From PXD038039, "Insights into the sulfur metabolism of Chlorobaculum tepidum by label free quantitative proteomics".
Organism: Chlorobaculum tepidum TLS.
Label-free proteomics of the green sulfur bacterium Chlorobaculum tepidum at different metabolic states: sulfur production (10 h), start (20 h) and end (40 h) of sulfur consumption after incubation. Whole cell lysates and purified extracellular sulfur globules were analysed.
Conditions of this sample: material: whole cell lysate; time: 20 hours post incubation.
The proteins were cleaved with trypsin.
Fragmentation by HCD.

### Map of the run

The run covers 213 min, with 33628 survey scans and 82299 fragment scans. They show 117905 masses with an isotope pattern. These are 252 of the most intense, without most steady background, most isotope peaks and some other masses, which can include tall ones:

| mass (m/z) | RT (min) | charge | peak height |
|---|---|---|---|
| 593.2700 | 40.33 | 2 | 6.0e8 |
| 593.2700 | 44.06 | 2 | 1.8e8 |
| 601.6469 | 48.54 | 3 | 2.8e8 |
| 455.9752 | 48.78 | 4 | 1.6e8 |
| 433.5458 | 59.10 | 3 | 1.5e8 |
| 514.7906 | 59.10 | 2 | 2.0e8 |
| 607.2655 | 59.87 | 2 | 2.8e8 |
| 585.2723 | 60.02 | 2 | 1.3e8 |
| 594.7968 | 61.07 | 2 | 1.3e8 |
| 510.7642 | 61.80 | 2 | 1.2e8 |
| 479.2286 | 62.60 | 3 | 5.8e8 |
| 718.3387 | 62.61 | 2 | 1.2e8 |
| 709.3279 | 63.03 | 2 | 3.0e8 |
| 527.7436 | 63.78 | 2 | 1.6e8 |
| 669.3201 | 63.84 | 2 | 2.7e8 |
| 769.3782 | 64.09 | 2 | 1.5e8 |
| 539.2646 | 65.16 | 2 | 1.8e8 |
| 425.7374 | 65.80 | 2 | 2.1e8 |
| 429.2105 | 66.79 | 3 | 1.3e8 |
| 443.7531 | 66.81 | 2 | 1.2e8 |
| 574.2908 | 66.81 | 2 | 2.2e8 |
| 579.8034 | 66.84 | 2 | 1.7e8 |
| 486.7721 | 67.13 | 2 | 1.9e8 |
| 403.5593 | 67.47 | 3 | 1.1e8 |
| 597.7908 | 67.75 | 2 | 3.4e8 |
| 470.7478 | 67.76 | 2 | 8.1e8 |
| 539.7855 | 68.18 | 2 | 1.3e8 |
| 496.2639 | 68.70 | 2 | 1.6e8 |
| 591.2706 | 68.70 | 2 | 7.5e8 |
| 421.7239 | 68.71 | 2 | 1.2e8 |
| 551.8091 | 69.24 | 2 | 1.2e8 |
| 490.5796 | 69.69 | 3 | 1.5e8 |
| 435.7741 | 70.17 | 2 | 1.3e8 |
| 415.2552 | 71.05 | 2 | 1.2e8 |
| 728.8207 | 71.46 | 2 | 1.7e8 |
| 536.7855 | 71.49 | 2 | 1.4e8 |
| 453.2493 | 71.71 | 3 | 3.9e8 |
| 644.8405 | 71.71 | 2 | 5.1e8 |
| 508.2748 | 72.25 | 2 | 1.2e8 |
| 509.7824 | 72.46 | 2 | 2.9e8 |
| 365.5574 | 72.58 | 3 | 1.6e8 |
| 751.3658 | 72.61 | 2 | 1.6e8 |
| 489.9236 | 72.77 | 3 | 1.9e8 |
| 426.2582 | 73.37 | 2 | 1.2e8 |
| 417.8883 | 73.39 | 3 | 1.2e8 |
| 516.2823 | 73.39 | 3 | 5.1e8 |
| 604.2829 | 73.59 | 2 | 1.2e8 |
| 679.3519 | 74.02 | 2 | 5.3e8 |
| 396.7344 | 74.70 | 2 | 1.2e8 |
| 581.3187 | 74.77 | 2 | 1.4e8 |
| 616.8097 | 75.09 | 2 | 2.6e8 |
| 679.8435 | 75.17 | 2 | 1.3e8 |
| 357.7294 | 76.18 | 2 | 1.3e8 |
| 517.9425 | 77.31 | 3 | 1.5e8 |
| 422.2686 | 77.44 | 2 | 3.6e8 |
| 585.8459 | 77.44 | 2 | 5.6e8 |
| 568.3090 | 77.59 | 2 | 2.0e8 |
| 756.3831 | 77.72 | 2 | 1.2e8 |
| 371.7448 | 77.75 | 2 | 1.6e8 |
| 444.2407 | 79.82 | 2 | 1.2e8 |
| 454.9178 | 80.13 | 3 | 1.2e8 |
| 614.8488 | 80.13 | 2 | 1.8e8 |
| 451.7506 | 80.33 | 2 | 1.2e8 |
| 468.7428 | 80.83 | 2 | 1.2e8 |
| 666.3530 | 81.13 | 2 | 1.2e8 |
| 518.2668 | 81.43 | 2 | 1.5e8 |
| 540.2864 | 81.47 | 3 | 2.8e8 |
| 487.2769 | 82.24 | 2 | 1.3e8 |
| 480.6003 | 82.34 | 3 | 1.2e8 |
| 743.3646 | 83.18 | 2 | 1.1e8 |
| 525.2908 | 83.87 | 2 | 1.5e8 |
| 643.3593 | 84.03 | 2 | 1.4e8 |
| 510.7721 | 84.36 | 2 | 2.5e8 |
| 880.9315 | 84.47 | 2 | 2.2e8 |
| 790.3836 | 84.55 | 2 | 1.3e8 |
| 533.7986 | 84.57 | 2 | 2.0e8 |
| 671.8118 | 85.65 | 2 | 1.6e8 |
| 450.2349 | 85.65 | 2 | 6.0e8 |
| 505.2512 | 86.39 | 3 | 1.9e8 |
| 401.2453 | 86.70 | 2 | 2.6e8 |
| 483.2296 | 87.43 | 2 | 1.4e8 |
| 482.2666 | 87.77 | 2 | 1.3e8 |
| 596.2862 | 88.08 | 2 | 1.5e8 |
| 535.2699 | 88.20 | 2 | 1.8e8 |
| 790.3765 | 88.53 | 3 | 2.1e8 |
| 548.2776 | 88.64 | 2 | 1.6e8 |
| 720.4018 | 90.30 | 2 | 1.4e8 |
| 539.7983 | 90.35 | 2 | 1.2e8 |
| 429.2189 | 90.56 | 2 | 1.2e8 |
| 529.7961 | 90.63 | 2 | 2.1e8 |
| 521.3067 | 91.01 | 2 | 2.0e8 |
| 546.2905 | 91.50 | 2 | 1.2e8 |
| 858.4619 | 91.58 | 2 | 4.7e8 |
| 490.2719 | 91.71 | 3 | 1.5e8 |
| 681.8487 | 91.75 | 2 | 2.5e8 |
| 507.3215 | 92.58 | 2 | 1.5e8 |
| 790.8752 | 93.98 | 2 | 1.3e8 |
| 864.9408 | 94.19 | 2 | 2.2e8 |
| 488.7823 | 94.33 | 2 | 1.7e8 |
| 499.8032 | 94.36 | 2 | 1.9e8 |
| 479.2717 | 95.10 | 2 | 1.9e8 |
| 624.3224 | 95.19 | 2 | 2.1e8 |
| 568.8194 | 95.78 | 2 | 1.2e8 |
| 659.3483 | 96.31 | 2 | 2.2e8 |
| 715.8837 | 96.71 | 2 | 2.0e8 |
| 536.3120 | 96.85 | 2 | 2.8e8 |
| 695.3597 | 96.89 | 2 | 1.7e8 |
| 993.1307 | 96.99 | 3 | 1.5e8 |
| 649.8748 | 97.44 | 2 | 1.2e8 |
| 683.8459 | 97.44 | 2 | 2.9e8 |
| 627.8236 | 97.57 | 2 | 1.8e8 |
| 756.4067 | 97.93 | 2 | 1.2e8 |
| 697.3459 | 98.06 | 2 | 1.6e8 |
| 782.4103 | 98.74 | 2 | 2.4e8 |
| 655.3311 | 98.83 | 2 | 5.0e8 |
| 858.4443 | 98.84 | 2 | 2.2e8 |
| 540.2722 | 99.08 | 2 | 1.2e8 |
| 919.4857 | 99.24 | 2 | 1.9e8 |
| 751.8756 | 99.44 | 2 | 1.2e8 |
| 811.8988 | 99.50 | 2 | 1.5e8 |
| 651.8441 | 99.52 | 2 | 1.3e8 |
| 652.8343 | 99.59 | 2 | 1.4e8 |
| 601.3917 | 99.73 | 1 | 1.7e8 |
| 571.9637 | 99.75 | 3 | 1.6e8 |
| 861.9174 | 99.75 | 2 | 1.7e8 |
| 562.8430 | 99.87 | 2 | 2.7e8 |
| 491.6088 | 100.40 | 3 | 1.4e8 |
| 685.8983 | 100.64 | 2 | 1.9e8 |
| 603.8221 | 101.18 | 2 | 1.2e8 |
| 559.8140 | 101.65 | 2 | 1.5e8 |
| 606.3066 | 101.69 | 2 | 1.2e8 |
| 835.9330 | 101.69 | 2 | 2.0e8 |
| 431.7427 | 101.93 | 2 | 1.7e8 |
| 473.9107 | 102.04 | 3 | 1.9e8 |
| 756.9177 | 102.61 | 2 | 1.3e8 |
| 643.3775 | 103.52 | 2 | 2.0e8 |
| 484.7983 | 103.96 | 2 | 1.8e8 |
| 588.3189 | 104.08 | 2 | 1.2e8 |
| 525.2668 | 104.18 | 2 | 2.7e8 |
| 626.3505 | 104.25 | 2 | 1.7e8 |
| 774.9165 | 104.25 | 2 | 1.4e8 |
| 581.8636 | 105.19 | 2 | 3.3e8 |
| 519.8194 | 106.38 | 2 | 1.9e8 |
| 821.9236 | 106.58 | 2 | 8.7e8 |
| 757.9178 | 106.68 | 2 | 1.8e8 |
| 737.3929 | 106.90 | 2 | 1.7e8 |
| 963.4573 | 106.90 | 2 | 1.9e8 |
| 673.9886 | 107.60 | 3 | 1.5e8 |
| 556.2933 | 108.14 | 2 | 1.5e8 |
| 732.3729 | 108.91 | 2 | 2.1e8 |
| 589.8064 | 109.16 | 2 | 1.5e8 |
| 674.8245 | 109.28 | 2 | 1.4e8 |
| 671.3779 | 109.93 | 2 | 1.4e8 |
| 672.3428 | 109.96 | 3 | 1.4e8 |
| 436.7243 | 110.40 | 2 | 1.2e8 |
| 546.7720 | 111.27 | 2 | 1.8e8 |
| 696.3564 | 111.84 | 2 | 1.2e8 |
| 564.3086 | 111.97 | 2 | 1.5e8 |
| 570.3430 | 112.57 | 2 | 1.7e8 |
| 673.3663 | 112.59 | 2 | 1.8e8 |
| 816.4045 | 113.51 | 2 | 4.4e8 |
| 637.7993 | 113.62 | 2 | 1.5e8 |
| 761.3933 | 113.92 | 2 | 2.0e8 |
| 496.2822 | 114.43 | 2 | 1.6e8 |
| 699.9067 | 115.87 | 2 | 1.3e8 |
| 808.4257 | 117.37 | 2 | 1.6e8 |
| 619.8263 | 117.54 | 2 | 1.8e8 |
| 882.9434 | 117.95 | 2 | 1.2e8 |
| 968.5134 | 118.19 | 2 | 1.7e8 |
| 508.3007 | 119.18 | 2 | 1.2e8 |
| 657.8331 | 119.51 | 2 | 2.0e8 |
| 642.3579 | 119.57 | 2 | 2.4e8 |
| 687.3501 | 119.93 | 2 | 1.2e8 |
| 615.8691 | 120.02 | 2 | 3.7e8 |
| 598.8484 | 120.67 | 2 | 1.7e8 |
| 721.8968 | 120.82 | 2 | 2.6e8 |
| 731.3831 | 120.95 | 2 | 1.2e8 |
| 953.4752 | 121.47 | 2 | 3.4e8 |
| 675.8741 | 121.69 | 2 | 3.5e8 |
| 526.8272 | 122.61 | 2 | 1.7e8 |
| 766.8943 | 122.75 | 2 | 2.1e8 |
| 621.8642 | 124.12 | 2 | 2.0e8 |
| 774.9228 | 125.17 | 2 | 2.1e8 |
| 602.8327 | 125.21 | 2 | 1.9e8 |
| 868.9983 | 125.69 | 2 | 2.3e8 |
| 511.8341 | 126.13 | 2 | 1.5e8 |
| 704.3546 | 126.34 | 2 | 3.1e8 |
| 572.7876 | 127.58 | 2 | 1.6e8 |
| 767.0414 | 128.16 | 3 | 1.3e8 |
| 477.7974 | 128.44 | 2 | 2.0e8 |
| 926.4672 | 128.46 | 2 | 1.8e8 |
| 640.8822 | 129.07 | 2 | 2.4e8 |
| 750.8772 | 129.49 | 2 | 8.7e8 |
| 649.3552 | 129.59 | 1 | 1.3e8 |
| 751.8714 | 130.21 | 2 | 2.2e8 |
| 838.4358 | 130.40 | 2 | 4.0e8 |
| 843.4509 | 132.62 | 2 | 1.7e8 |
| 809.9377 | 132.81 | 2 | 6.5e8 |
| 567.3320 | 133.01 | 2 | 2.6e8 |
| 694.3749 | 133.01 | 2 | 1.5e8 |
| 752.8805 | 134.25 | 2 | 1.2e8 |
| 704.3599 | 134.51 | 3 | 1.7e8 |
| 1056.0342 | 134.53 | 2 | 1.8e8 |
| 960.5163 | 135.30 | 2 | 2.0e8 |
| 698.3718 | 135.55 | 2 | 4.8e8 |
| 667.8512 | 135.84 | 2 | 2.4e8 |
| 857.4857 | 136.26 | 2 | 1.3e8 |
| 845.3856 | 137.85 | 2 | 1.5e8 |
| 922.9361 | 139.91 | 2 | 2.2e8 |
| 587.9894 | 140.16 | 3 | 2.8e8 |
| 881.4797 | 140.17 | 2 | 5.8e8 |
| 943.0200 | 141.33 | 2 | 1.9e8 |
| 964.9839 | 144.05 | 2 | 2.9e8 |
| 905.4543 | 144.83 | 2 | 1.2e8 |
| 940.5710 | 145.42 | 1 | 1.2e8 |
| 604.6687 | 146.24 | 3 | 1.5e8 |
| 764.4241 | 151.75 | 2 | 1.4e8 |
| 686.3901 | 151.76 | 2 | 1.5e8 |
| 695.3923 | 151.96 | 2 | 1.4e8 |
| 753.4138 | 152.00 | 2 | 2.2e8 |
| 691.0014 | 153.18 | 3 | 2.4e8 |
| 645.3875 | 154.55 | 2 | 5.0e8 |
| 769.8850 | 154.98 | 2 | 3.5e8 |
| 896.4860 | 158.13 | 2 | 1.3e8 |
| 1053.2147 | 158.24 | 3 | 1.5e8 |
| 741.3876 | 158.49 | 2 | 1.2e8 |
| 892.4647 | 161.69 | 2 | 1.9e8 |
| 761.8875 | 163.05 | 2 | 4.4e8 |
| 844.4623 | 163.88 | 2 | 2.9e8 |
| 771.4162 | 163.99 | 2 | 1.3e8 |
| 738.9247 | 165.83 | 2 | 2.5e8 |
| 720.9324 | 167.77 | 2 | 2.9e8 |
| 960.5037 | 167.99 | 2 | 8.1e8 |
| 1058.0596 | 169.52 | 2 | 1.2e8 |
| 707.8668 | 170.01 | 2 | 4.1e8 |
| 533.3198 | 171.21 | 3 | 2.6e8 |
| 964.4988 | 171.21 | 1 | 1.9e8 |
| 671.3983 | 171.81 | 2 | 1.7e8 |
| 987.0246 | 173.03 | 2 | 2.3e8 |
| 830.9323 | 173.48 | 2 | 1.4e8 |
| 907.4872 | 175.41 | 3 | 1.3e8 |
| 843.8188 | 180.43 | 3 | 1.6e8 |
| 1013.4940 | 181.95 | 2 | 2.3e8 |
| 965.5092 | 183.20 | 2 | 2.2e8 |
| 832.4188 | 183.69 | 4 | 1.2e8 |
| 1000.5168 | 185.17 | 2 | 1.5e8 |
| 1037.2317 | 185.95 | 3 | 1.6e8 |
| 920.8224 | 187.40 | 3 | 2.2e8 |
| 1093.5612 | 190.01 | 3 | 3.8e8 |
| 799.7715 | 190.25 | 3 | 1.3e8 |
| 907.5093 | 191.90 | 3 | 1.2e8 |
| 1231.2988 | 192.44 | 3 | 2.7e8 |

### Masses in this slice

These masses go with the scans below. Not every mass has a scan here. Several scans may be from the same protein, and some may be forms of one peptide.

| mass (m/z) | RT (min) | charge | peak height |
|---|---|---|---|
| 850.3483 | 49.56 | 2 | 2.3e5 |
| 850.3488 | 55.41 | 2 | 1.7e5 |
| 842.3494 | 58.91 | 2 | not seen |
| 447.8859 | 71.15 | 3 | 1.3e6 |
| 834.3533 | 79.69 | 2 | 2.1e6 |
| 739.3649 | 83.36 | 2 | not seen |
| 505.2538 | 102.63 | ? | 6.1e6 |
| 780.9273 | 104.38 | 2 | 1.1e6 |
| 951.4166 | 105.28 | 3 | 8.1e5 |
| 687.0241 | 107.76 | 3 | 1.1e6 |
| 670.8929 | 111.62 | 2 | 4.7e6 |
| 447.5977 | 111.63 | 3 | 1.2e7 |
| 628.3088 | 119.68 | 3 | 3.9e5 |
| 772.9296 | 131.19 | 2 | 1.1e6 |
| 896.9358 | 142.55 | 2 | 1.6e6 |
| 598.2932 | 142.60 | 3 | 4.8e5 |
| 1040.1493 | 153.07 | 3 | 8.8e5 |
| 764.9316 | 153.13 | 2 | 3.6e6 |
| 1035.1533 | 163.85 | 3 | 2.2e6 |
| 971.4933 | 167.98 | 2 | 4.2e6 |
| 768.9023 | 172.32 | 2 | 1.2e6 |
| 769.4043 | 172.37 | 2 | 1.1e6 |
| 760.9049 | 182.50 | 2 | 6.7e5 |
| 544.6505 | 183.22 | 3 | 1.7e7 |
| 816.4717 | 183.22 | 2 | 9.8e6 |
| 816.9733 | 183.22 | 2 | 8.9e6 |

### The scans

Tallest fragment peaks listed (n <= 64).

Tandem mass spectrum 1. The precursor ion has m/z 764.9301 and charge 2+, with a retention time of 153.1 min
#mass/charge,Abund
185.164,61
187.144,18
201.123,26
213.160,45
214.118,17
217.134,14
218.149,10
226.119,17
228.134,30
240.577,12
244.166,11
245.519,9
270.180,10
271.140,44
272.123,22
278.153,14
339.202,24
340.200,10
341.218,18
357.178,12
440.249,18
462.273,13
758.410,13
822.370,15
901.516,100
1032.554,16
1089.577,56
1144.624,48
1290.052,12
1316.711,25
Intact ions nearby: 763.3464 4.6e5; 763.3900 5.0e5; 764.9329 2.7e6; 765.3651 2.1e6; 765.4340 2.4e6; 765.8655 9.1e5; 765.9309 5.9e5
What each peak is:
m/z 278.153: y2 +MK
m/z 462.273: y4 +AI
m/z 901.516: y8
m/z 1032.554: y9 +M
m/z 1089.577: y10 +G
m/z 1316.711: y13 +AGV
m/z 213.160: b2 +IV
m/z 341.218: b4 +AG
m/z 185.164: a2
m/z 214.118: int GVG
m/z 226.119: int PQ
m/z 228.134: int VAG
m/z 339.202: int PQL
m/z 440.249: int PQLT
Call: IVAGVGMPQLTAIMK
Confidence: confident, 99%
From: Inosine-5'-monophosphate dehydrogenase (guaB, Q8KCW4)

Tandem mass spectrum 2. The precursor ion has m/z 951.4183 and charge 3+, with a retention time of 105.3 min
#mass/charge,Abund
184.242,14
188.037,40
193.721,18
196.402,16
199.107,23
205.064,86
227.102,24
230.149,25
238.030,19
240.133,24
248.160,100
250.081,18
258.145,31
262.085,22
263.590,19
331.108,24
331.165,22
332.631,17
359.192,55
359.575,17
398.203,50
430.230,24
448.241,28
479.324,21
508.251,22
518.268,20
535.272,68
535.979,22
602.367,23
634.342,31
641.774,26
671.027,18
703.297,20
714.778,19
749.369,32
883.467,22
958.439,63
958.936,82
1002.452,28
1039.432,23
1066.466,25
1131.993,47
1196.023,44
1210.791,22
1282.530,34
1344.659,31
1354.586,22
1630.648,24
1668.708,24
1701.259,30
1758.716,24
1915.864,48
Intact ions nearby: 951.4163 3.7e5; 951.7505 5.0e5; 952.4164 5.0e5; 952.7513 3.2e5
What each peak is:
m/z 248.160: y2 +TK
m/z 448.241: y4 +AE
m/z 535.272: y5 +S
m/z 634.342: y6 +V
m/z 749.369: y7 +D
m/z 1915.864: y17
m/z 958.439: y17 2+
m/z 1066.466: y19 2+ +SE
m/z 1131.993: y20 2+ +M
m/z 1196.023: y22 2+ +GA
m/z 205.064: b2 +GM(+15.99)
m/z 262.085: b3 +G
m/z 230.149: y2-H2O
m/z 359.192: y3-H2O
m/z 430.230: y4-H2O
m/z 331.108: b4-H2O
m/z 398.203: b5-CH4SO
m/z 703.297: b8-H2O
m/z 199.107: int EP-CO
m/z 227.102: int EP
m/z 240.133: int GSL-H2O
m/z 258.145: int GSL
m/z 958.936: y17 2+ 13C
Call: GM(+15.99)GSLGAMSEPEGSSDRYFQDVSAETK
Confidence: fairly confident, 90%
From: Inosine-5'-monophosphate dehydrogenase (guaB, Q8KCW4)

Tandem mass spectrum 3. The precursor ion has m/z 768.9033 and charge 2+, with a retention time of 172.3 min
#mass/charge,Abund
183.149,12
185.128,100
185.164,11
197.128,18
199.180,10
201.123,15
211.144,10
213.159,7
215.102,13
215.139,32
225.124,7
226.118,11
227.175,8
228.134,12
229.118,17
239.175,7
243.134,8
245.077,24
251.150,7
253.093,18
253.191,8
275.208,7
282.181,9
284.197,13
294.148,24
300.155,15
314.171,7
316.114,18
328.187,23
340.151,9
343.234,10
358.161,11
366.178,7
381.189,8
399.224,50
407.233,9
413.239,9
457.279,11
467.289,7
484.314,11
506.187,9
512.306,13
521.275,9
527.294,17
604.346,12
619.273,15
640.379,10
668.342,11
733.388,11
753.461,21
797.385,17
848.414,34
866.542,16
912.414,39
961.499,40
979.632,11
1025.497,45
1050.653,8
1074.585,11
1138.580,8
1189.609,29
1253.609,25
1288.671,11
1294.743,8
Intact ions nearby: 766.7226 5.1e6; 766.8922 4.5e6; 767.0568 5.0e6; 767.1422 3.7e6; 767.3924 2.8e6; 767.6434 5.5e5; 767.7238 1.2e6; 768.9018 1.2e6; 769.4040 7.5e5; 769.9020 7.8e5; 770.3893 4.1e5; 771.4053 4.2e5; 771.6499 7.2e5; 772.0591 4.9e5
What each peak is:
m/z 294.148: y2 +M(+15.99)K
m/z 407.233: y3 +L
m/z 521.275: y4 +N
m/z 668.342: y5 +F
m/z 797.385: y6 +E
m/z 912.414: y7 +D
m/z 1025.497: y8 +I
m/z 1138.580: y9 +I
m/z 1253.609: y10 +D
m/z 733.388: y12 2+ +LV
m/z 185.128: b2 +AL
m/z 284.197: b3 +V
m/z 399.224: b4 +D
m/z 512.306: b5 +I
m/z 343.234: y3-CH4SO
m/z 457.279: y4-CH4SO
m/z 604.346: y5-CH4SO
m/z 848.414: y7-CH4SO
m/z 961.499: y8-CH4SO
m/z 1074.585: y9-CH4SO
m/z 1189.609: y10-CH4SO
m/z 1288.671: y11-CH4SO
m/z 484.314: a5
m/z 328.187: int LVD
m/z 340.151: int IDE-H2O
m/z 358.161: int IDE
m/z 506.187: int DEFN
Call: ALVDIIDEFNLM(+15.99)K
Confidence: confident, 99%
From: Biopolymer transporter ExbD (CT1584, Q8KC42)

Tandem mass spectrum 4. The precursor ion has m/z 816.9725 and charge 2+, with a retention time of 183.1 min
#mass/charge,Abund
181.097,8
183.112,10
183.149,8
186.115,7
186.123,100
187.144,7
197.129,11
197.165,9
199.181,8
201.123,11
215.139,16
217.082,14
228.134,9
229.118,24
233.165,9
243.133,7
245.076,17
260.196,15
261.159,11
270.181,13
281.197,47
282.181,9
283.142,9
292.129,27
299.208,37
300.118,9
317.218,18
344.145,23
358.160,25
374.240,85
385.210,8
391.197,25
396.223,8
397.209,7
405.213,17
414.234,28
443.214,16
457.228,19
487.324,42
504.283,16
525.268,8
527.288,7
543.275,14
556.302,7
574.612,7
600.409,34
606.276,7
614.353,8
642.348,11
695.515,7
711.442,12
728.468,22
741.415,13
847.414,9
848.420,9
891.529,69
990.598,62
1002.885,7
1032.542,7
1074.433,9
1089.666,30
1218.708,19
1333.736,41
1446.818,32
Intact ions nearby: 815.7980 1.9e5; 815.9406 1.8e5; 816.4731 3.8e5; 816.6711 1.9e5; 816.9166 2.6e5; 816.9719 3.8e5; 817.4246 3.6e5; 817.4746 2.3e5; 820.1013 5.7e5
What each peak is:
m/z 260.196: y2 +LK
m/z 317.218: y3 +G
m/z 374.240: y4 +G
m/z 487.324: y5 +I
m/z 600.409: y6 +L
m/z 728.468: y7 +Q
m/z 891.529: y8 +Y
m/z 990.598: y9 +V
m/z 1089.666: y10 +V
m/z 1218.708: y11 +E
m/z 1333.736: y12 +D
m/z 1446.818: y13 +L
m/z 186.123: b2 +GK
m/z 299.208: b3 +L
m/z 414.234: b4 +D
m/z 543.275: b5 +E
m/z 642.348: b6 +V
m/z 741.415: b7 +V
m/z 1032.542: b9 +YQ
m/z 711.442: y7-NH3
m/z 281.197: b3-H2O
m/z 282.181: b3-NH3
m/z 396.223: b4-H2O
m/z 397.209: b4-NH3
m/z 525.268: b5-H2O
m/z 614.353: a6
m/z 201.123: int LD-CO
m/z 217.082: int DE-CO
m/z 228.134: int IGG
m/z 229.118: int LD
m/z 245.076: int DE
m/z 292.129: int YQ
m/z 344.145: int DEV
m/z 358.160: int LDE
m/z 391.197: int VYQ
m/z 405.213: int YQL
m/z 443.214: int DEVV
m/z 457.228: int LDEV
m/z 504.283: int VYQL
Call: GKLDEVVYQLIGGLK picked at isotope +1
Confidence: confident, 99%
From: Inosine-5'-monophosphate dehydrogenase (guaB, Q8KCW4)

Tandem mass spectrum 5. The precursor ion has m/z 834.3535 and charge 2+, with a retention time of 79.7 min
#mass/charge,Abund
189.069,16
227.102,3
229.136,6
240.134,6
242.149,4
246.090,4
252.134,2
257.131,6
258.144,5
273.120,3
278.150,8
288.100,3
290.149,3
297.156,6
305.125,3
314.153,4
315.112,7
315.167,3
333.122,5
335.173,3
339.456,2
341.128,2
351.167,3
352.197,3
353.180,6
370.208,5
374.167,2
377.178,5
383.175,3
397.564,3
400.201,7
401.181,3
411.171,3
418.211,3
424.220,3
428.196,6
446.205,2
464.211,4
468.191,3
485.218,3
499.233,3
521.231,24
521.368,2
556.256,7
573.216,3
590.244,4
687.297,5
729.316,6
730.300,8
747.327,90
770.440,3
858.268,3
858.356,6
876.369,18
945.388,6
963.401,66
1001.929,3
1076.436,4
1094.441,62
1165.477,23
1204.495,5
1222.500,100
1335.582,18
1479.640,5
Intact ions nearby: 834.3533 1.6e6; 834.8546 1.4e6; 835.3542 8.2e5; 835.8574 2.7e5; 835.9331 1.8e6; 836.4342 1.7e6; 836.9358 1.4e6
What each peak is:
m/z 290.149: y2 +DR
m/z 377.178: y3 +S
m/z 464.211: y4 +S
m/z 521.231: y5 +G
m/z 747.327: y7 +PE
m/z 876.369: y8 +E
m/z 963.401: y9 +S
m/z 1094.441: y10 +M
m/z 1165.477: y11 +A
m/z 1222.500: y12 +G
m/z 1335.582: y13 +L
m/z 1479.640: y15 +GS
m/z 189.069: b2 +GM
m/z 246.090: b3 +G
m/z 333.122: b4 +S
m/z 446.205: b5 +L
m/z 1204.495: b13
m/z 273.120: y2-NH3
m/z 729.316: y7-H2O
m/z 730.300: y7-NH3
m/z 858.356: y8-H2O
m/z 945.388: y9-H2O
m/z 1076.436: y10-H2O
m/z 315.112: b4-H2O
m/z 428.196: b5-H2O
m/z 485.218: b6-H2O
m/z 556.256: b7-H2O
m/z 687.297: b8-H2O
m/z 418.211: a5
m/z 227.102: int EP
m/z 240.134: int GSL-H2O
m/z 242.149: int LGA
m/z 258.144: int GSL
m/z 315.167: int GSLG
m/z 573.216: int PEGSSD
Call: GMGSLGAMSEPEGSSDR
Confidence: confident, 99%
From: Inosine-5'-monophosphate dehydrogenase (guaB, Q8KCW4)

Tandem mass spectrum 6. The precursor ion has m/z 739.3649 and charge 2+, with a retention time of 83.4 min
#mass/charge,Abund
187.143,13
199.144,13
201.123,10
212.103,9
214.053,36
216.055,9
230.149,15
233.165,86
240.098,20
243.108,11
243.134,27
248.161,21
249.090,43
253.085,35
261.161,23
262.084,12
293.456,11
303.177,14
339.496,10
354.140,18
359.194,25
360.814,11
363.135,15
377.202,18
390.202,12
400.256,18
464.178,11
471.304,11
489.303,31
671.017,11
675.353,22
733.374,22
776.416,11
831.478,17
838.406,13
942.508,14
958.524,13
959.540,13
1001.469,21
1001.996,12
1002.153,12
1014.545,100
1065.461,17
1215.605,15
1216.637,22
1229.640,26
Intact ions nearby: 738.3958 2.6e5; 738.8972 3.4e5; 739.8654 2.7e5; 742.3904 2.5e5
What each peak is: no ion series assigned
Call: no peptide assigned

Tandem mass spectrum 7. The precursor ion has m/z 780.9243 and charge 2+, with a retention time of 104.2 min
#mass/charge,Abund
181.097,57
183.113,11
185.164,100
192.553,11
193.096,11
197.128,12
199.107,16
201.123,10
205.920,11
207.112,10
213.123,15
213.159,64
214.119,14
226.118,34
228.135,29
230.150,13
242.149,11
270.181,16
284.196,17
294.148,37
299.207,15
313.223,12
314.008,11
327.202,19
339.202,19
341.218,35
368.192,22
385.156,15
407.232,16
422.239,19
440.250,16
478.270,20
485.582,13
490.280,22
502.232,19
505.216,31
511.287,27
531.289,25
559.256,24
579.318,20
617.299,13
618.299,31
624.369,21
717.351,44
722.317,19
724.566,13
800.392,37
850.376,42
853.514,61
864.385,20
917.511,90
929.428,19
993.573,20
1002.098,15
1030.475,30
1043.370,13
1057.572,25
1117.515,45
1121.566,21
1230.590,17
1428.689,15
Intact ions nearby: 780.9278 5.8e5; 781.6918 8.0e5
Compared with scan 1, the neutral mass is about 31.99 Da heavier. Recurring here: scan 1's b2 and b4. Moved by the same mass: scan 1's y10 to 1121.566.
What each peak is:
m/z 294.148: y2 +M(+15.99)K
m/z 407.232: y3 +I
m/z 478.270: y4 +A
m/z 579.318: y5 +T
m/z 917.511: y8 +PQL
m/z 1121.566: y10 +GM(+15.99)
m/z 213.159: b2 +IV
m/z 284.196: b3 +A
m/z 341.218: b4 +G
m/z 230.150: y2-CH4SO
m/z 853.514: y8-CH4SO
m/z 1057.572: y10-CH4SO
m/z 185.164: a2
m/z 313.223: a4
m/z 214.119: int GVG
m/z 228.135: int VAG
m/z 327.202: int VAGV
m/z 339.202: int PQL
m/z 440.250: int PQLT
m/z 511.287: int PQLTA
m/z 624.369: int PQLTAI
Call: IVAGVGM(+15.99)PQLTAIM(+15.99)K
Confidence: confident, 99%
From: Inosine-5'-monophosphate dehydrogenase (guaB, Q8KCW4)
Apparently also in the isolation window: M(+15.99)PSAVGYQPTLSTEM(+15.99)GELQDR [z=3] - b5 502.232, y4 531.289, b6 559.256, y6 717.351, b7 722.317, b8 850.376, y7 864.385

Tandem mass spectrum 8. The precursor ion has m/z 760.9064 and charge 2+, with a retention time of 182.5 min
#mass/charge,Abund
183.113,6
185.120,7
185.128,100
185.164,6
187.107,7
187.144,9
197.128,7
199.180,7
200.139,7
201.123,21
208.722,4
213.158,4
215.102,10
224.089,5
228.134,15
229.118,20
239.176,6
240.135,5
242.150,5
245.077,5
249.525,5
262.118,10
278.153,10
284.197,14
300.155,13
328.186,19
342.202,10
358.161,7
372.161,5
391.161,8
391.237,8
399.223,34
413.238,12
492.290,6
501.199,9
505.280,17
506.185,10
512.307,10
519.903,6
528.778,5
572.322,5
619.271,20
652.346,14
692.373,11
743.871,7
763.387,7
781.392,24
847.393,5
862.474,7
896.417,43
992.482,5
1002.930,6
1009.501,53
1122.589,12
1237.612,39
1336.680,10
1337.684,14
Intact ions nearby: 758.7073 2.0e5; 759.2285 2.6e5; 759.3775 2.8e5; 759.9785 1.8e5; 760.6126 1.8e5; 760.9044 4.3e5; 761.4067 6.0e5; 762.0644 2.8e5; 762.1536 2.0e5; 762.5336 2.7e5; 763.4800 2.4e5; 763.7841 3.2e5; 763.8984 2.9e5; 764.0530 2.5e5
Against scan 3, this peptide measures about 15.99 Da lighter. Recurring here: scan 3's b2, b3, b4 and b5. Shifted by that mass: that scan's y2 to 278.153, y3 to 391.237, y4 to 505.280, y5 to 652.346, y6 to 781.392.
What each peak is:
m/z 278.153: y2 +MK
m/z 391.237: y3 +L
m/z 505.280: y4 +N
m/z 652.346: y5 +F
m/z 781.392: y6 +E
m/z 896.417: y7 +D
m/z 1009.501: y8 +I
m/z 1122.589: y9 +I
m/z 1237.612: y10 +D
m/z 1336.680: y11 +V
m/z 185.128: b2 +AL
m/z 284.197: b3 +V
m/z 399.223: b4 +D
m/z 512.307: b5 +I
m/z 992.482: y8-NH3
m/z 185.164: int LV-CO
m/z 187.107: int VD-CO
m/z 200.139: int NL-CO
m/z 201.123: int DI-CO
m/z 213.158: int LV
m/z 215.102: int VD
m/z 228.134: int NL
m/z 229.118: int DI
m/z 245.077: int DE
m/z 262.118: int FN
m/z 328.186: int LVD
m/z 342.202: int DII
m/z 358.161: int IDE
m/z 391.161: int EFN
m/z 506.185: int DEFN
m/z 1337.684: y11 13C
Call: ALVDIIDEFNLMK
Confidence: confident, 99%
From: Biopolymer transporter ExbD (CT1584, Q8KC42)

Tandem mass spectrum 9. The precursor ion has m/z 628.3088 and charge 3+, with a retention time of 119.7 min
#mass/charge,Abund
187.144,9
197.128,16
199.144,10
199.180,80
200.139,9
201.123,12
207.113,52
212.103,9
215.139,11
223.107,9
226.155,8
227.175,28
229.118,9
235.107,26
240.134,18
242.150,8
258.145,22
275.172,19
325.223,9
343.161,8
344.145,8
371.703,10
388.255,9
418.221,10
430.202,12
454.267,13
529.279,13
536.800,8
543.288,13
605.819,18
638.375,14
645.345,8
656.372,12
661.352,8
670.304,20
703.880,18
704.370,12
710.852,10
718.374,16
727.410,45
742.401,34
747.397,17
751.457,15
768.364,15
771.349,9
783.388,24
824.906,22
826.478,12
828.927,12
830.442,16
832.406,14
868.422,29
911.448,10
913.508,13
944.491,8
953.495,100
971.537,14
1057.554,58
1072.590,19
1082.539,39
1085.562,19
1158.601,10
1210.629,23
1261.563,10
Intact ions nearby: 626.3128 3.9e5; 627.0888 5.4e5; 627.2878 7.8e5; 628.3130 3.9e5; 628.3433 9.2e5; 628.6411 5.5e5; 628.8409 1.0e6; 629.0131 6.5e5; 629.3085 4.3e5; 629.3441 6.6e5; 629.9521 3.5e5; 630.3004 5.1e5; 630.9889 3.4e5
What each peak is:
m/z 275.172: y2 +QK
m/z 388.255: y3 +I
m/z 832.406: y7
m/z 1057.554: y9 +PK
m/z 529.279: y9 2+
m/z 1158.601: y10 +T
m/z 710.852: y12 2+ +DF
m/z 768.364: y13 2+ +D
m/z 824.906: y14 2+ +L
m/z 868.422: y15 2+ +S
m/z 235.107: b2 +FS
m/z 258.145: y2-NH3
m/z 207.113: a2
m/z 344.145: int LDD
m/z 670.304: int PKDEAE
Call: FSLDDFTPKDEAEIQK
Confidence: confident, 99%
From: Biopolymer transporter ExbD (CT1584, Q8KC42)
Apparently also in the isolation window: LIYSPVKEPNPNLGWR [z=3] - b2 227.175, y3 418.221, y5 645.345, y6 742.401, y8 953.495, y9 1082.539, y10 1210.629

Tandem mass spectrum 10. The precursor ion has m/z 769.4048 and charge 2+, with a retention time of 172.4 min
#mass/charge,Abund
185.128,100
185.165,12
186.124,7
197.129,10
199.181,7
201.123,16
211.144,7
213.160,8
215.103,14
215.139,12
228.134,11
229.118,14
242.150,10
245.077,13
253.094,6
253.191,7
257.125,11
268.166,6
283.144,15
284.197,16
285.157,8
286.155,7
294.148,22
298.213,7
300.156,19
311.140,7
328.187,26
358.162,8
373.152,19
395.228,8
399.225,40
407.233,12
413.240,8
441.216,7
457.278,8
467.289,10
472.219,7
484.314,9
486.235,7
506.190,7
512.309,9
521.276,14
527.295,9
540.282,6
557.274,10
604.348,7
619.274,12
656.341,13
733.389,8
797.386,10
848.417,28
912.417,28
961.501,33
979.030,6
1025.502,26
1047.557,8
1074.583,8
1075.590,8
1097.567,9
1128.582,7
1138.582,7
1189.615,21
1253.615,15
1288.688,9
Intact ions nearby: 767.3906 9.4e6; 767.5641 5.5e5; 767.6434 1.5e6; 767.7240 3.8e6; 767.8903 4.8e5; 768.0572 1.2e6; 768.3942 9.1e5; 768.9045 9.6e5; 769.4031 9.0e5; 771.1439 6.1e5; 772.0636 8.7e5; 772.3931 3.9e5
What each peak is:
m/z 294.148: y2 +M(+15.99)K
m/z 407.233: y3 +L
m/z 521.276: y4 +N
m/z 797.386: y6 +EF
m/z 912.417: y7 +D
m/z 1025.502: y8 +I
m/z 1138.582: y9 +I
m/z 1253.615: y10 +D
m/z 733.389: y12 2+ +LV
m/z 185.128: b2 +AL
m/z 284.197: b3 +V
m/z 399.225: b4 +D
m/z 512.309: b5 +I
m/z 457.278: y4-CH4SO
m/z 604.348: y5-CH4SO
m/z 848.417: y7-CH4SO
m/z 961.501: y8-CH4SO
m/z 1074.583: y9-CH4SO
m/z 1189.615: y10-CH4SO
m/z 1288.688: y11-CH4SO
m/z 484.314: a5
m/z 328.187: int LVD
m/z 358.162: int IDE
m/z 506.190: int DEFN
m/z 1075.590: y9-CH4SO 13C
Call: ALVDIIDEFNLM(+15.99)K picked at isotope +1
Confidence: confident, 99%
From: Biopolymer transporter ExbD (CT1584, Q8KC42)

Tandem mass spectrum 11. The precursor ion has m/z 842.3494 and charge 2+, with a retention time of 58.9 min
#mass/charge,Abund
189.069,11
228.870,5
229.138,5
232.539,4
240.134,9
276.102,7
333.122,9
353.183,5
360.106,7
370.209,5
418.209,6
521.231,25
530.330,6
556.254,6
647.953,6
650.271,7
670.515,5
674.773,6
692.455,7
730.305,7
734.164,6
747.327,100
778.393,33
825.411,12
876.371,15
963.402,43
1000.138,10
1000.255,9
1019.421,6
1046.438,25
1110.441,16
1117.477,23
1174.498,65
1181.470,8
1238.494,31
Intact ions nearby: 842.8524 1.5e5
Compared with scan 5, this peptide measures about 15.99 Da heavier. Shared peaks include scan 5's b2, b4, y5, y7, y8 and y9. Moved by the same mass: scan 5's y10 to 1110.441, y11 to 1181.470, y12 to 1238.494.
What each peak is:
m/z 521.231: y5
m/z 650.271: y6 +E
m/z 747.327: y7 +P
m/z 876.371: y8 +E
m/z 963.402: y9 +S
m/z 1110.441: y10 +M(+15.99)
m/z 1181.470: y11 +A
m/z 1238.494: y12 +G
m/z 189.069: b2 +GM
m/z 333.122: b4 +GS
m/z 730.305: y7-NH3
m/z 1046.438: y10-CH4SO
m/z 1117.477: y11-CH4SO
m/z 1174.498: y12-CH4SO
m/z 556.254: b7-H2O
m/z 276.102: int MGS
Call: GMGSLGAM(+15.99)SEPEGSSDR
Confidence: confident, 99%
From: Inosine-5'-monophosphate dehydrogenase (guaB, Q8KCW4)

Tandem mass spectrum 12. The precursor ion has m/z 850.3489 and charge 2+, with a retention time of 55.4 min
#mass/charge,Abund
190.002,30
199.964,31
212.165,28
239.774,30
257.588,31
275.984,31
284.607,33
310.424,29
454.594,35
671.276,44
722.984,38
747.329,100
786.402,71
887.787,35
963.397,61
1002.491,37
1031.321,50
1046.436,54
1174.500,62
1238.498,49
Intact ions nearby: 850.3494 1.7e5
Against scan 11, this peptide measures about 16.00 Da heavier. The peaks in common include that scan's y7, y9 and y12.
What each peak is:
m/z 747.329: y7
m/z 963.397: y9 +SE
m/z 1238.498: y12 +GAM(+15.99)
m/z 1046.436: y10-CH4SO
m/z 1174.500: y12-CH4SO
Call: GM(+15.99)GSLGAM(+15.99)SEPEGSSDR
Confidence: tentative, 60%
From: Inosine-5'-monophosphate dehydrogenase (guaB, Q8KCW4), if the peptide is right

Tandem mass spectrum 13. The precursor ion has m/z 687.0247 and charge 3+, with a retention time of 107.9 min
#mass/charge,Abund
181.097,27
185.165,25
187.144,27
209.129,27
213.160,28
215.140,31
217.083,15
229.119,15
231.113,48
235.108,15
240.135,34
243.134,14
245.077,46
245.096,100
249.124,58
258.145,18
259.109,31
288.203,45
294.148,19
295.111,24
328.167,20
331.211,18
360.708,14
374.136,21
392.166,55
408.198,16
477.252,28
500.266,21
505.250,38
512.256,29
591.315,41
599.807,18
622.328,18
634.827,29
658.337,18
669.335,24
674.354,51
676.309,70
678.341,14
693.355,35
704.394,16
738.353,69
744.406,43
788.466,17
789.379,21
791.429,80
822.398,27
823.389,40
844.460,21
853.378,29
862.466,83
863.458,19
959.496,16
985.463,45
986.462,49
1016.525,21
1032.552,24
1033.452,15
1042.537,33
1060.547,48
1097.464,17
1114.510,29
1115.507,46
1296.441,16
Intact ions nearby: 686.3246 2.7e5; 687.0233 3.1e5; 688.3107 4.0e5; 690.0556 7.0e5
What each peak is:
m/z 288.203: y2 +LR
m/z 209.129: y3 2+ +E
m/z 591.315: y5 +SS
m/z 704.394: y6 +L
m/z 791.429: y7 +S
m/z 862.466: y8 +A
m/z 500.266: y9 2+ +H
m/z 658.337: y13 2+
m/z 744.406: b6
m/z 959.496: b9 +SAG
m/z 1060.547: b10 +T
m/z 634.827: b12 2+ +HA
m/z 678.341: b13 2+ +S
m/z 844.460: y8-H2O
m/z 1042.537: b10-H2O
m/z 669.335: b13-H2O 2+
m/z 1032.552: a10
Call: RVPLYDSAGTHASLSSELR
Confidence: confident, 99%
From: Biopolymer transporter ExbD (CT1584, Q8KC42)

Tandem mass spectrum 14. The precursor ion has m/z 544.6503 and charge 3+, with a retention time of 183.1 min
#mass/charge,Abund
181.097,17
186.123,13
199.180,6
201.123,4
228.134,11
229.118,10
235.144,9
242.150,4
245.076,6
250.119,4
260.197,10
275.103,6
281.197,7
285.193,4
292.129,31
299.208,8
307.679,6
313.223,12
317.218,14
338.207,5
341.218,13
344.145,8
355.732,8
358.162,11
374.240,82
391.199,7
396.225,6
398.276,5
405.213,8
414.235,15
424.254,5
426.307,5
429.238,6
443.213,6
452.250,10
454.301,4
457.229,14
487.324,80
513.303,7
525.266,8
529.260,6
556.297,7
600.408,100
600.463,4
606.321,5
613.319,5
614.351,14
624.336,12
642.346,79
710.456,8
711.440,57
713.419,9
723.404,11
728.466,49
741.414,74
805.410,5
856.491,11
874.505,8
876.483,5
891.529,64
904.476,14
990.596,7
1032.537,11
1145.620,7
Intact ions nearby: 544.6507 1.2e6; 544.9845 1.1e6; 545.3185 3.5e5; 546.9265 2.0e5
What each peak is:
m/z 260.197: y2 +LK
m/z 317.218: y3 +G
m/z 374.240: y4 +G
m/z 487.324: y5 +I
m/z 600.408: y6 +L
m/z 728.466: y7 +Q
m/z 891.529: y8 +Y
m/z 990.596: y9 +V
m/z 186.123: b2 +GK
m/z 299.208: b3 +L
m/z 414.235: b4 +D
m/z 642.346: b6 +EV
m/z 741.414: b7 +V
m/z 904.476: b8 +Y
m/z 1032.537: b9 +Q
m/z 1145.620: b10 +L
m/z 711.440: y7-NH3
m/z 874.505: y8-NH3
m/z 281.197: b3-H2O
m/z 396.225: b4-H2O
m/z 525.266: b5-H2O
m/z 624.336: b6-H2O
m/z 723.404: b7-H2O
m/z 614.351: a6
m/z 713.419: a7
m/z 876.483: a8
m/z 201.123: int LD-CO
m/z 228.134: int IGG
m/z 229.118: int LD
m/z 242.150: int QL
m/z 245.076: int DE
m/z 292.129: int YQ
m/z 341.218: int LIGG
m/z 344.145: int DEV
m/z 358.162: int LDE
m/z 391.199: int VYQ
m/z 405.213: int YQL
m/z 443.213: int DEVV
m/z 457.229: int LDEV
Call: GKLDEVVYQLIGGLK
Confidence: confident, 99%
From: Inosine-5'-monophosphate dehydrogenase (guaB, Q8KCW4)

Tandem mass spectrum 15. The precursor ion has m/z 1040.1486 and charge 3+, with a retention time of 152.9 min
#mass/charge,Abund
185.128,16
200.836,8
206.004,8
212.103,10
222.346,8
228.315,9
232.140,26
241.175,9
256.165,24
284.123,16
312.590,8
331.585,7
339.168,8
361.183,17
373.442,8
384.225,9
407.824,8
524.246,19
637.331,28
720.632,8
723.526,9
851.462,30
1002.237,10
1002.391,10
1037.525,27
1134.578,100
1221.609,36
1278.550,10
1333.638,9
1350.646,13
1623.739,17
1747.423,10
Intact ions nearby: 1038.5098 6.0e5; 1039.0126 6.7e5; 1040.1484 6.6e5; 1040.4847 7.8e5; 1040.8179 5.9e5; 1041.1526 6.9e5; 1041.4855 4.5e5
What each peak is:
m/z 232.140: y2 +GR
m/z 361.183: y3 +E
m/z 524.246: y4 +Y
m/z 637.331: y5 +L
m/z 851.462: y7 +TI
m/z 1037.525: y9 +GE
m/z 1134.578: y10 +P
m/z 1221.609: y11 +S
m/z 1350.646: y12 +E
m/z 1623.739: y15 +GTD
m/z 185.128: b2 +AL
m/z 256.165: b3 +A
m/z 384.225: b5 +AG
m/z 284.123: int PGE
Call: ALAAGADSVM(+15.99)MGSVFAGTDESPGETILYEGR
Confidence: tentative, 50%
Alternatives: ALAAGADSVMM(+15.99)GSVFAGTDESPGETILYEGR (tentative, 40%)
Too few site-determining ions to place the modification firmly.
From: Inosine-5'-monophosphate dehydrogenase (guaB, Q8KCW4)

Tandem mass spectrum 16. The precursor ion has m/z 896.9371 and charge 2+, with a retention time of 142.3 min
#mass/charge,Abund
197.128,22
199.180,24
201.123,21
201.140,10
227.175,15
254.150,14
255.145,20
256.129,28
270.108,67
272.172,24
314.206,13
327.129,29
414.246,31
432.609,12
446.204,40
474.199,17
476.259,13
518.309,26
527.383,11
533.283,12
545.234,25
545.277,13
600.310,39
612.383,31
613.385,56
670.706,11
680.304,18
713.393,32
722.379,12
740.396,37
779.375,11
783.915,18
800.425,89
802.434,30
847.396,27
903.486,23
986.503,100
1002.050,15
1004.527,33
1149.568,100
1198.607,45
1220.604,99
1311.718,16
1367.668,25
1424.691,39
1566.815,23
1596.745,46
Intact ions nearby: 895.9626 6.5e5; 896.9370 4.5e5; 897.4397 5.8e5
What each peak is:
m/z 272.172: y2 +PR
m/z 414.246: y4 +AA
m/z 600.310: y6 +GE
m/z 713.393: y7 +L
m/z 800.425: y8 +S
m/z 986.503: y9 +W
m/z 1149.568: y10 +Y
m/z 1220.604: y11 +A
m/z 1367.668: y12 +F
m/z 1424.691: y13 +G
m/z 1596.745: y15 +GD
m/z 847.396: y16 2+ +P
m/z 197.128: b2 +VP
m/z 254.150: b3 +G
m/z 255.145: y2-NH3
m/z 201.123: int SL
m/z 270.108: int PGD
m/z 327.129: int PGDG
m/z 474.199: int PGDGF
m/z 545.234: int PGDGFA
Call: VPGDGFAYWSLGEAAPR
Confidence: confident, 99%
From: Biopolymer transporter ExbD (CT1584, Q8KC42)

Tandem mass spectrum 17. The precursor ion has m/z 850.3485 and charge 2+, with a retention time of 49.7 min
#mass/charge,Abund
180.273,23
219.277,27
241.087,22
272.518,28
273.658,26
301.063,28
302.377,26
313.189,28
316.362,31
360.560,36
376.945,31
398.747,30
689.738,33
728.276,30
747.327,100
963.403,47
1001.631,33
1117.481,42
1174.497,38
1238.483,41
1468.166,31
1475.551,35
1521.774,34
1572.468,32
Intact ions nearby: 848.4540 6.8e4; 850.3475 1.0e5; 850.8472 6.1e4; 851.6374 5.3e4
Against scan 11, the neutral mass is about 16.00 Da heavier. The peaks in common include that scan's y7, y9 and y12.
What each peak is:
m/z 747.327: y7
m/z 963.403: y9 +SE
m/z 1238.483: y12 +GAM(+15.99)
m/z 1117.481: y11-CH4SO
m/z 1174.497: y12-CH4SO
Call: GM(+15.99)GSLGAM(+15.99)SEPEGSSDR
Confidence: tentative, 60%
From: Inosine-5'-monophosphate dehydrogenase (guaB, Q8KCW4), if the peptide is right

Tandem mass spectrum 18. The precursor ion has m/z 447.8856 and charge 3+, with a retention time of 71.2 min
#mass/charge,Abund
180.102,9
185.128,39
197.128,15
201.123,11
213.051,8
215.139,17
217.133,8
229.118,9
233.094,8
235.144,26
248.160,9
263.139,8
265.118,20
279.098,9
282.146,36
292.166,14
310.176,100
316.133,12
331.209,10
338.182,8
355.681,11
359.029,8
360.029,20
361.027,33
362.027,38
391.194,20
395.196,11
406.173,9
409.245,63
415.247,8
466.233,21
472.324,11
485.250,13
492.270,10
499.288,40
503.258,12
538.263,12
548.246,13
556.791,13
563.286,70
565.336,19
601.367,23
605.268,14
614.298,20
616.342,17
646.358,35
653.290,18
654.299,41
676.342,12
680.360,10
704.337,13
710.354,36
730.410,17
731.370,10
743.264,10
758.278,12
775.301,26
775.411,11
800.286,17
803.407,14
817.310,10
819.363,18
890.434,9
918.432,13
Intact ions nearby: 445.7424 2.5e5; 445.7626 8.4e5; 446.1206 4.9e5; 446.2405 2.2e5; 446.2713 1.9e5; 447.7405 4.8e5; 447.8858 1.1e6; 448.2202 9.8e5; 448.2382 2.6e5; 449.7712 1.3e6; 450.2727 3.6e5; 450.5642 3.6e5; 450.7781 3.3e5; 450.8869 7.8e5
What each peak is:
m/z 310.176: y2 +YK
m/z 409.245: y3 +V
m/z 565.336: y5 +GV
m/z 680.360: y6 +D
m/z 492.270: y8 2+ +RF
m/z 556.791: y9 2+ +E
m/z 292.166: y2-H2O
m/z 213.051: b2-NH3
m/z 817.310: b7-NH3
m/z 548.246: int DERF
Call: NDERFDGVVYK
Confidence: confident, 99%
From: NADH:ubiquinone oxidoreductase intermediate-associated protein 30 domain-containing protein (CT2083, Q8KAS2)
Apparently also in the isolation window: AIFPAM(+15.99)TK [z=2] - b2 185.128, y2 248.160, y3 395.196, y4 466.233, y5 563.286, y6 710.354

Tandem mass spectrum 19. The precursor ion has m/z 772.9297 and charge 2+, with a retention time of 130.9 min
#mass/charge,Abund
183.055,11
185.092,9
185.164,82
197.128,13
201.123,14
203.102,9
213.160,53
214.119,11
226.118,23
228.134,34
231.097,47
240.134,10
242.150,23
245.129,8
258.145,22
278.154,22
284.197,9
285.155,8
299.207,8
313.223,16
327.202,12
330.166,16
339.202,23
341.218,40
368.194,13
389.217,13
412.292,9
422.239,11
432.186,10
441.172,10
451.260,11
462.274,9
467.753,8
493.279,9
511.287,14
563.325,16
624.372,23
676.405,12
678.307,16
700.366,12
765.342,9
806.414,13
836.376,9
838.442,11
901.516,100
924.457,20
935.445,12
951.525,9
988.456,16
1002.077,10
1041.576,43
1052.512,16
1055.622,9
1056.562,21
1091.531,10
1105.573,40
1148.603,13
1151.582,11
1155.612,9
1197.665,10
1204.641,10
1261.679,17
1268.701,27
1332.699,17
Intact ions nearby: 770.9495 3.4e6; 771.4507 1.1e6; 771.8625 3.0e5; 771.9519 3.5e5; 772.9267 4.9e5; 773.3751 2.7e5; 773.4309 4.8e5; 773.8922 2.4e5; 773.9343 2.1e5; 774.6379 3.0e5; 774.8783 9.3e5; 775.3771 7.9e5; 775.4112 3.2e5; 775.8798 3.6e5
Relative to scan 7, the neutral mass is about 15.99 Da lighter. Shared peaks include scan 7's b2, b3 and b4. Shifted by that mass: that scan's y2 to 278.154, y4 to 462.274, y5 to 563.325, y8 to 901.516, y10 to 1105.573.
What each peak is:
m/z 278.154: y2 +MK
m/z 462.274: y4 +AI
m/z 563.325: y5 +T
m/z 676.405: y6 +L
m/z 901.516: y8 +PQ
m/z 451.260: y8 2+
m/z 1105.573: y10 +GM(+15.99)
m/z 1204.641: y11 +V
m/z 1332.699: y13 +AG
m/z 213.160: b2 +IV
m/z 284.197: b3 +A
m/z 341.218: b4 +G
m/z 1041.576: y10-CH4SO
m/z 1197.665: y12-CH4SO
m/z 1268.701: y13-CH4SO
m/z 185.164: a2
m/z 313.223: a4
m/z 214.119: int GVG
m/z 228.134: int VAG
m/z 285.155: int AGVG
m/z 327.202: int VAGV
m/z 339.202: int PQL
m/z 511.287: int PQLTA
m/z 624.372: int PQLTAI
Call: IVAGVGM(+15.99)PQLTAIMK
Confidence: confident, 99%
From: Inosine-5'-monophosphate dehydrogenase (guaB, Q8KCW4)

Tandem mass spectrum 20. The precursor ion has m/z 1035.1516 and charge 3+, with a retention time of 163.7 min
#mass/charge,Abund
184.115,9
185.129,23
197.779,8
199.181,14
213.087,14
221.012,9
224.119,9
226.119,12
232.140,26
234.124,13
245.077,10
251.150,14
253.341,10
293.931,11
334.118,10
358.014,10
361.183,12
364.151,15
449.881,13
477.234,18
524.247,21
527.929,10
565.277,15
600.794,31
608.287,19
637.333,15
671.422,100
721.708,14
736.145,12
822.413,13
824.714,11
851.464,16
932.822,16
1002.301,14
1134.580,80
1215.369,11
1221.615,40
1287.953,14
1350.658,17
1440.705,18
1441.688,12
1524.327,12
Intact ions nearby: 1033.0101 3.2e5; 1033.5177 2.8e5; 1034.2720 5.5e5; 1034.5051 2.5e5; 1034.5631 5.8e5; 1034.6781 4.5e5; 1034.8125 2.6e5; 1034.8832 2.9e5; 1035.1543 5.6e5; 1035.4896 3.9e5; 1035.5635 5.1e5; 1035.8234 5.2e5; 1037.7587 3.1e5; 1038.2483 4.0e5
What each peak is:
m/z 232.140: y2 +GR
m/z 361.183: y3 +E
m/z 524.247: y4 +Y
m/z 637.333: y5 +L
m/z 851.464: y7 +TI
m/z 1134.580: y10 +PGE
m/z 1221.615: y11 +S
m/z 1350.658: y12 +E
m/z 185.129: b2 +AL
Call: ALAAGADSVMMGSVFAGTDESPGETILYEGR picked at isotope +1
Confidence: fairly confident, 90%
From: Inosine-5'-monophosphate dehydrogenase (guaB, Q8KCW4)

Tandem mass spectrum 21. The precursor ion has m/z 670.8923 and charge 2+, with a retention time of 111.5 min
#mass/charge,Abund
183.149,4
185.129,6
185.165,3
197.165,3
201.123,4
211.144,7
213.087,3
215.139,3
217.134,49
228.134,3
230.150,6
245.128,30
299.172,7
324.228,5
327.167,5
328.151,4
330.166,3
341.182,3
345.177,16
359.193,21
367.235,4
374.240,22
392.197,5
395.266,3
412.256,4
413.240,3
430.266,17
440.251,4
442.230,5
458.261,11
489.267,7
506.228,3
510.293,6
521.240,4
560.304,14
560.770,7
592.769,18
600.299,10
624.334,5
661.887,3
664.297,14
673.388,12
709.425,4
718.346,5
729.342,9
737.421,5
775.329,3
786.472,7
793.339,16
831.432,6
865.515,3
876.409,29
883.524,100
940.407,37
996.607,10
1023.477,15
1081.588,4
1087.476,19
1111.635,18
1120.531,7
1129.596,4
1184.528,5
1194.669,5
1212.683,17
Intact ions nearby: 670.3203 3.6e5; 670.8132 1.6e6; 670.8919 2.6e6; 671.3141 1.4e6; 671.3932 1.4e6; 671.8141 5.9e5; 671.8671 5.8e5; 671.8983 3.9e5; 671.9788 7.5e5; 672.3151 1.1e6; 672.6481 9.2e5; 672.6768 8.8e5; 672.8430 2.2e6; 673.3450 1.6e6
What each peak is:
m/z 374.240: y4
m/z 489.267: y5 +D
m/z 560.304: y6 +A
m/z 673.388: y7 +I
m/z 786.472: y8 +L
m/z 883.524: y9 +P
m/z 996.607: y10 +I
m/z 1111.635: y11 +D
m/z 1212.683: y12 +T
m/z 230.150: b2 +KT
m/z 345.177: b3 +D
m/z 458.261: b4 +I
m/z 1081.588: b11
m/z 1194.669: b12 +I
m/z 865.515: y9-H2O
m/z 327.167: b3-H2O
m/z 328.151: b3-NH3
m/z 440.251: b4-H2O
m/z 430.266: a4
m/z 661.887: parent-H2O 2+
m/z 228.134: int GGI
m/z 324.228: int IPL
m/z 330.166: int TDI
m/z 395.266: int PLIA
m/z 413.240: int LIAD
m/z 510.293: int PLIAD
Call: KTDIPLIADGGIK
Confidence: confident, 99%
From: Inosine-5'-monophosphate dehydrogenase (guaB, Q8KCW4)
Apparently also in the isolation window: GVPFFEGTM(+15.99)PDK [z=2] - y3 359.193, y4 506.228, y6 664.297, y7 793.339, y8 940.407, y9 1087.476, y10 1184.528

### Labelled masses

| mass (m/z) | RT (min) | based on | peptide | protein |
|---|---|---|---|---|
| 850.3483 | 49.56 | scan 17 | GM(+15.99)GSLGAM(+15.99)SEPEGSSDR (uncertain) | guaB, if the peptide is right |
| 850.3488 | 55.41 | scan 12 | GM(+15.99)GSLGAM(+15.99)SEPEGSSDR (uncertain) | guaB, if the peptide is right |
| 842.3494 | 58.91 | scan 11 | GMGSLGAM(+15.99)SEPEGSSDR | guaB |
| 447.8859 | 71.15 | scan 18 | NDERFDGVVYK | NADH:ubiquinone oxidoreductase intermediate-associated protein 30 domain-containing protein (Q8KAS2) |
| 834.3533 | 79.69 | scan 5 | GMGSLGAMSEPEGSSDR | guaB |
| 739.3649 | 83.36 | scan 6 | no label | - |
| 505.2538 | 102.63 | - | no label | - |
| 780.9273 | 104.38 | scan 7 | IVAGVGM(+15.99)PQLTAIM(+15.99)K | guaB |
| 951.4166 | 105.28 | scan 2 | GM(+15.99)GSLGAMSEPEGSSDRYFQDVSAETK | guaB |
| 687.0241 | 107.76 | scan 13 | RVPLYDSAGTHASLSSELR | Biopolymer transporter ExbD (Q8KC42) |
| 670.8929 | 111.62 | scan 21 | KTDIPLIADGGIK | guaB |
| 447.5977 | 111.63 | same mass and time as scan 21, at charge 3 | KTDIPLIADGGIK | guaB |
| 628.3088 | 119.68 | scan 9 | FSLDDFTPKDEAEIQK | Biopolymer transporter ExbD (Q8KC42) |
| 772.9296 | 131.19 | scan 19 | IVAGVGM(+15.99)PQLTAIMK | guaB |
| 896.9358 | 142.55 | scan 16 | VPGDGFAYWSLGEAAPR | Biopolymer transporter ExbD (Q8KC42) |
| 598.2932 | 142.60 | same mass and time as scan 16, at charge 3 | VPGDGFAYWSLGEAAPR | Biopolymer transporter ExbD (Q8KC42) |
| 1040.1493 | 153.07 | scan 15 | ALAAGADSVM(+15.99)MGSVFAGTDESPGETILYEGR (site uncertain) | guaB |
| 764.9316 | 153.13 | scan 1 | IVAGVGMPQLTAIMK | guaB |
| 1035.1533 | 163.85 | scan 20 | ALAAGADSVMMGSVFAGTDESPGETILYEGR picked at isotope +1 | guaB |
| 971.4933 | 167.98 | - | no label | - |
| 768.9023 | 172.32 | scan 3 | ALVDIIDEFNLM(+15.99)K | Biopolymer transporter ExbD (Q8KC42) |
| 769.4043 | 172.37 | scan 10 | ALVDIIDEFNLM(+15.99)K picked at isotope +1 | Biopolymer transporter ExbD (Q8KC42) |
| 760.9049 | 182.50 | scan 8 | ALVDIIDEFNLMK | Biopolymer transporter ExbD (Q8KC42) |
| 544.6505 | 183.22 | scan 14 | GKLDEVVYQLIGGLK | guaB |
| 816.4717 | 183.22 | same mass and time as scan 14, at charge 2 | GKLDEVVYQLIGGLK | guaB |
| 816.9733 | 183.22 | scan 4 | GKLDEVVYQLIGGLK picked at isotope +1 | guaB |

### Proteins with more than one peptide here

- Scans 1, 2, 4, 5, 7, 11, 14, 15, 19, 20 and 21: 6 peptides of Inosine-5'-monophosphate dehydrogenase (guaB, Q8KCW4). These scans cover residues 312-326, 333-345, 353-383, 390-416 and 431-445 of its 494 residues. Scans 12 and 17 may belong here too.
- Scans 3, 8, 9, 10, 13 and 16: 4 peptides of Biopolymer transporter ExbD (CT1584, Q8KC42). These scans cover residues 78-113, 140-152 and 156-171 of its 176 residues.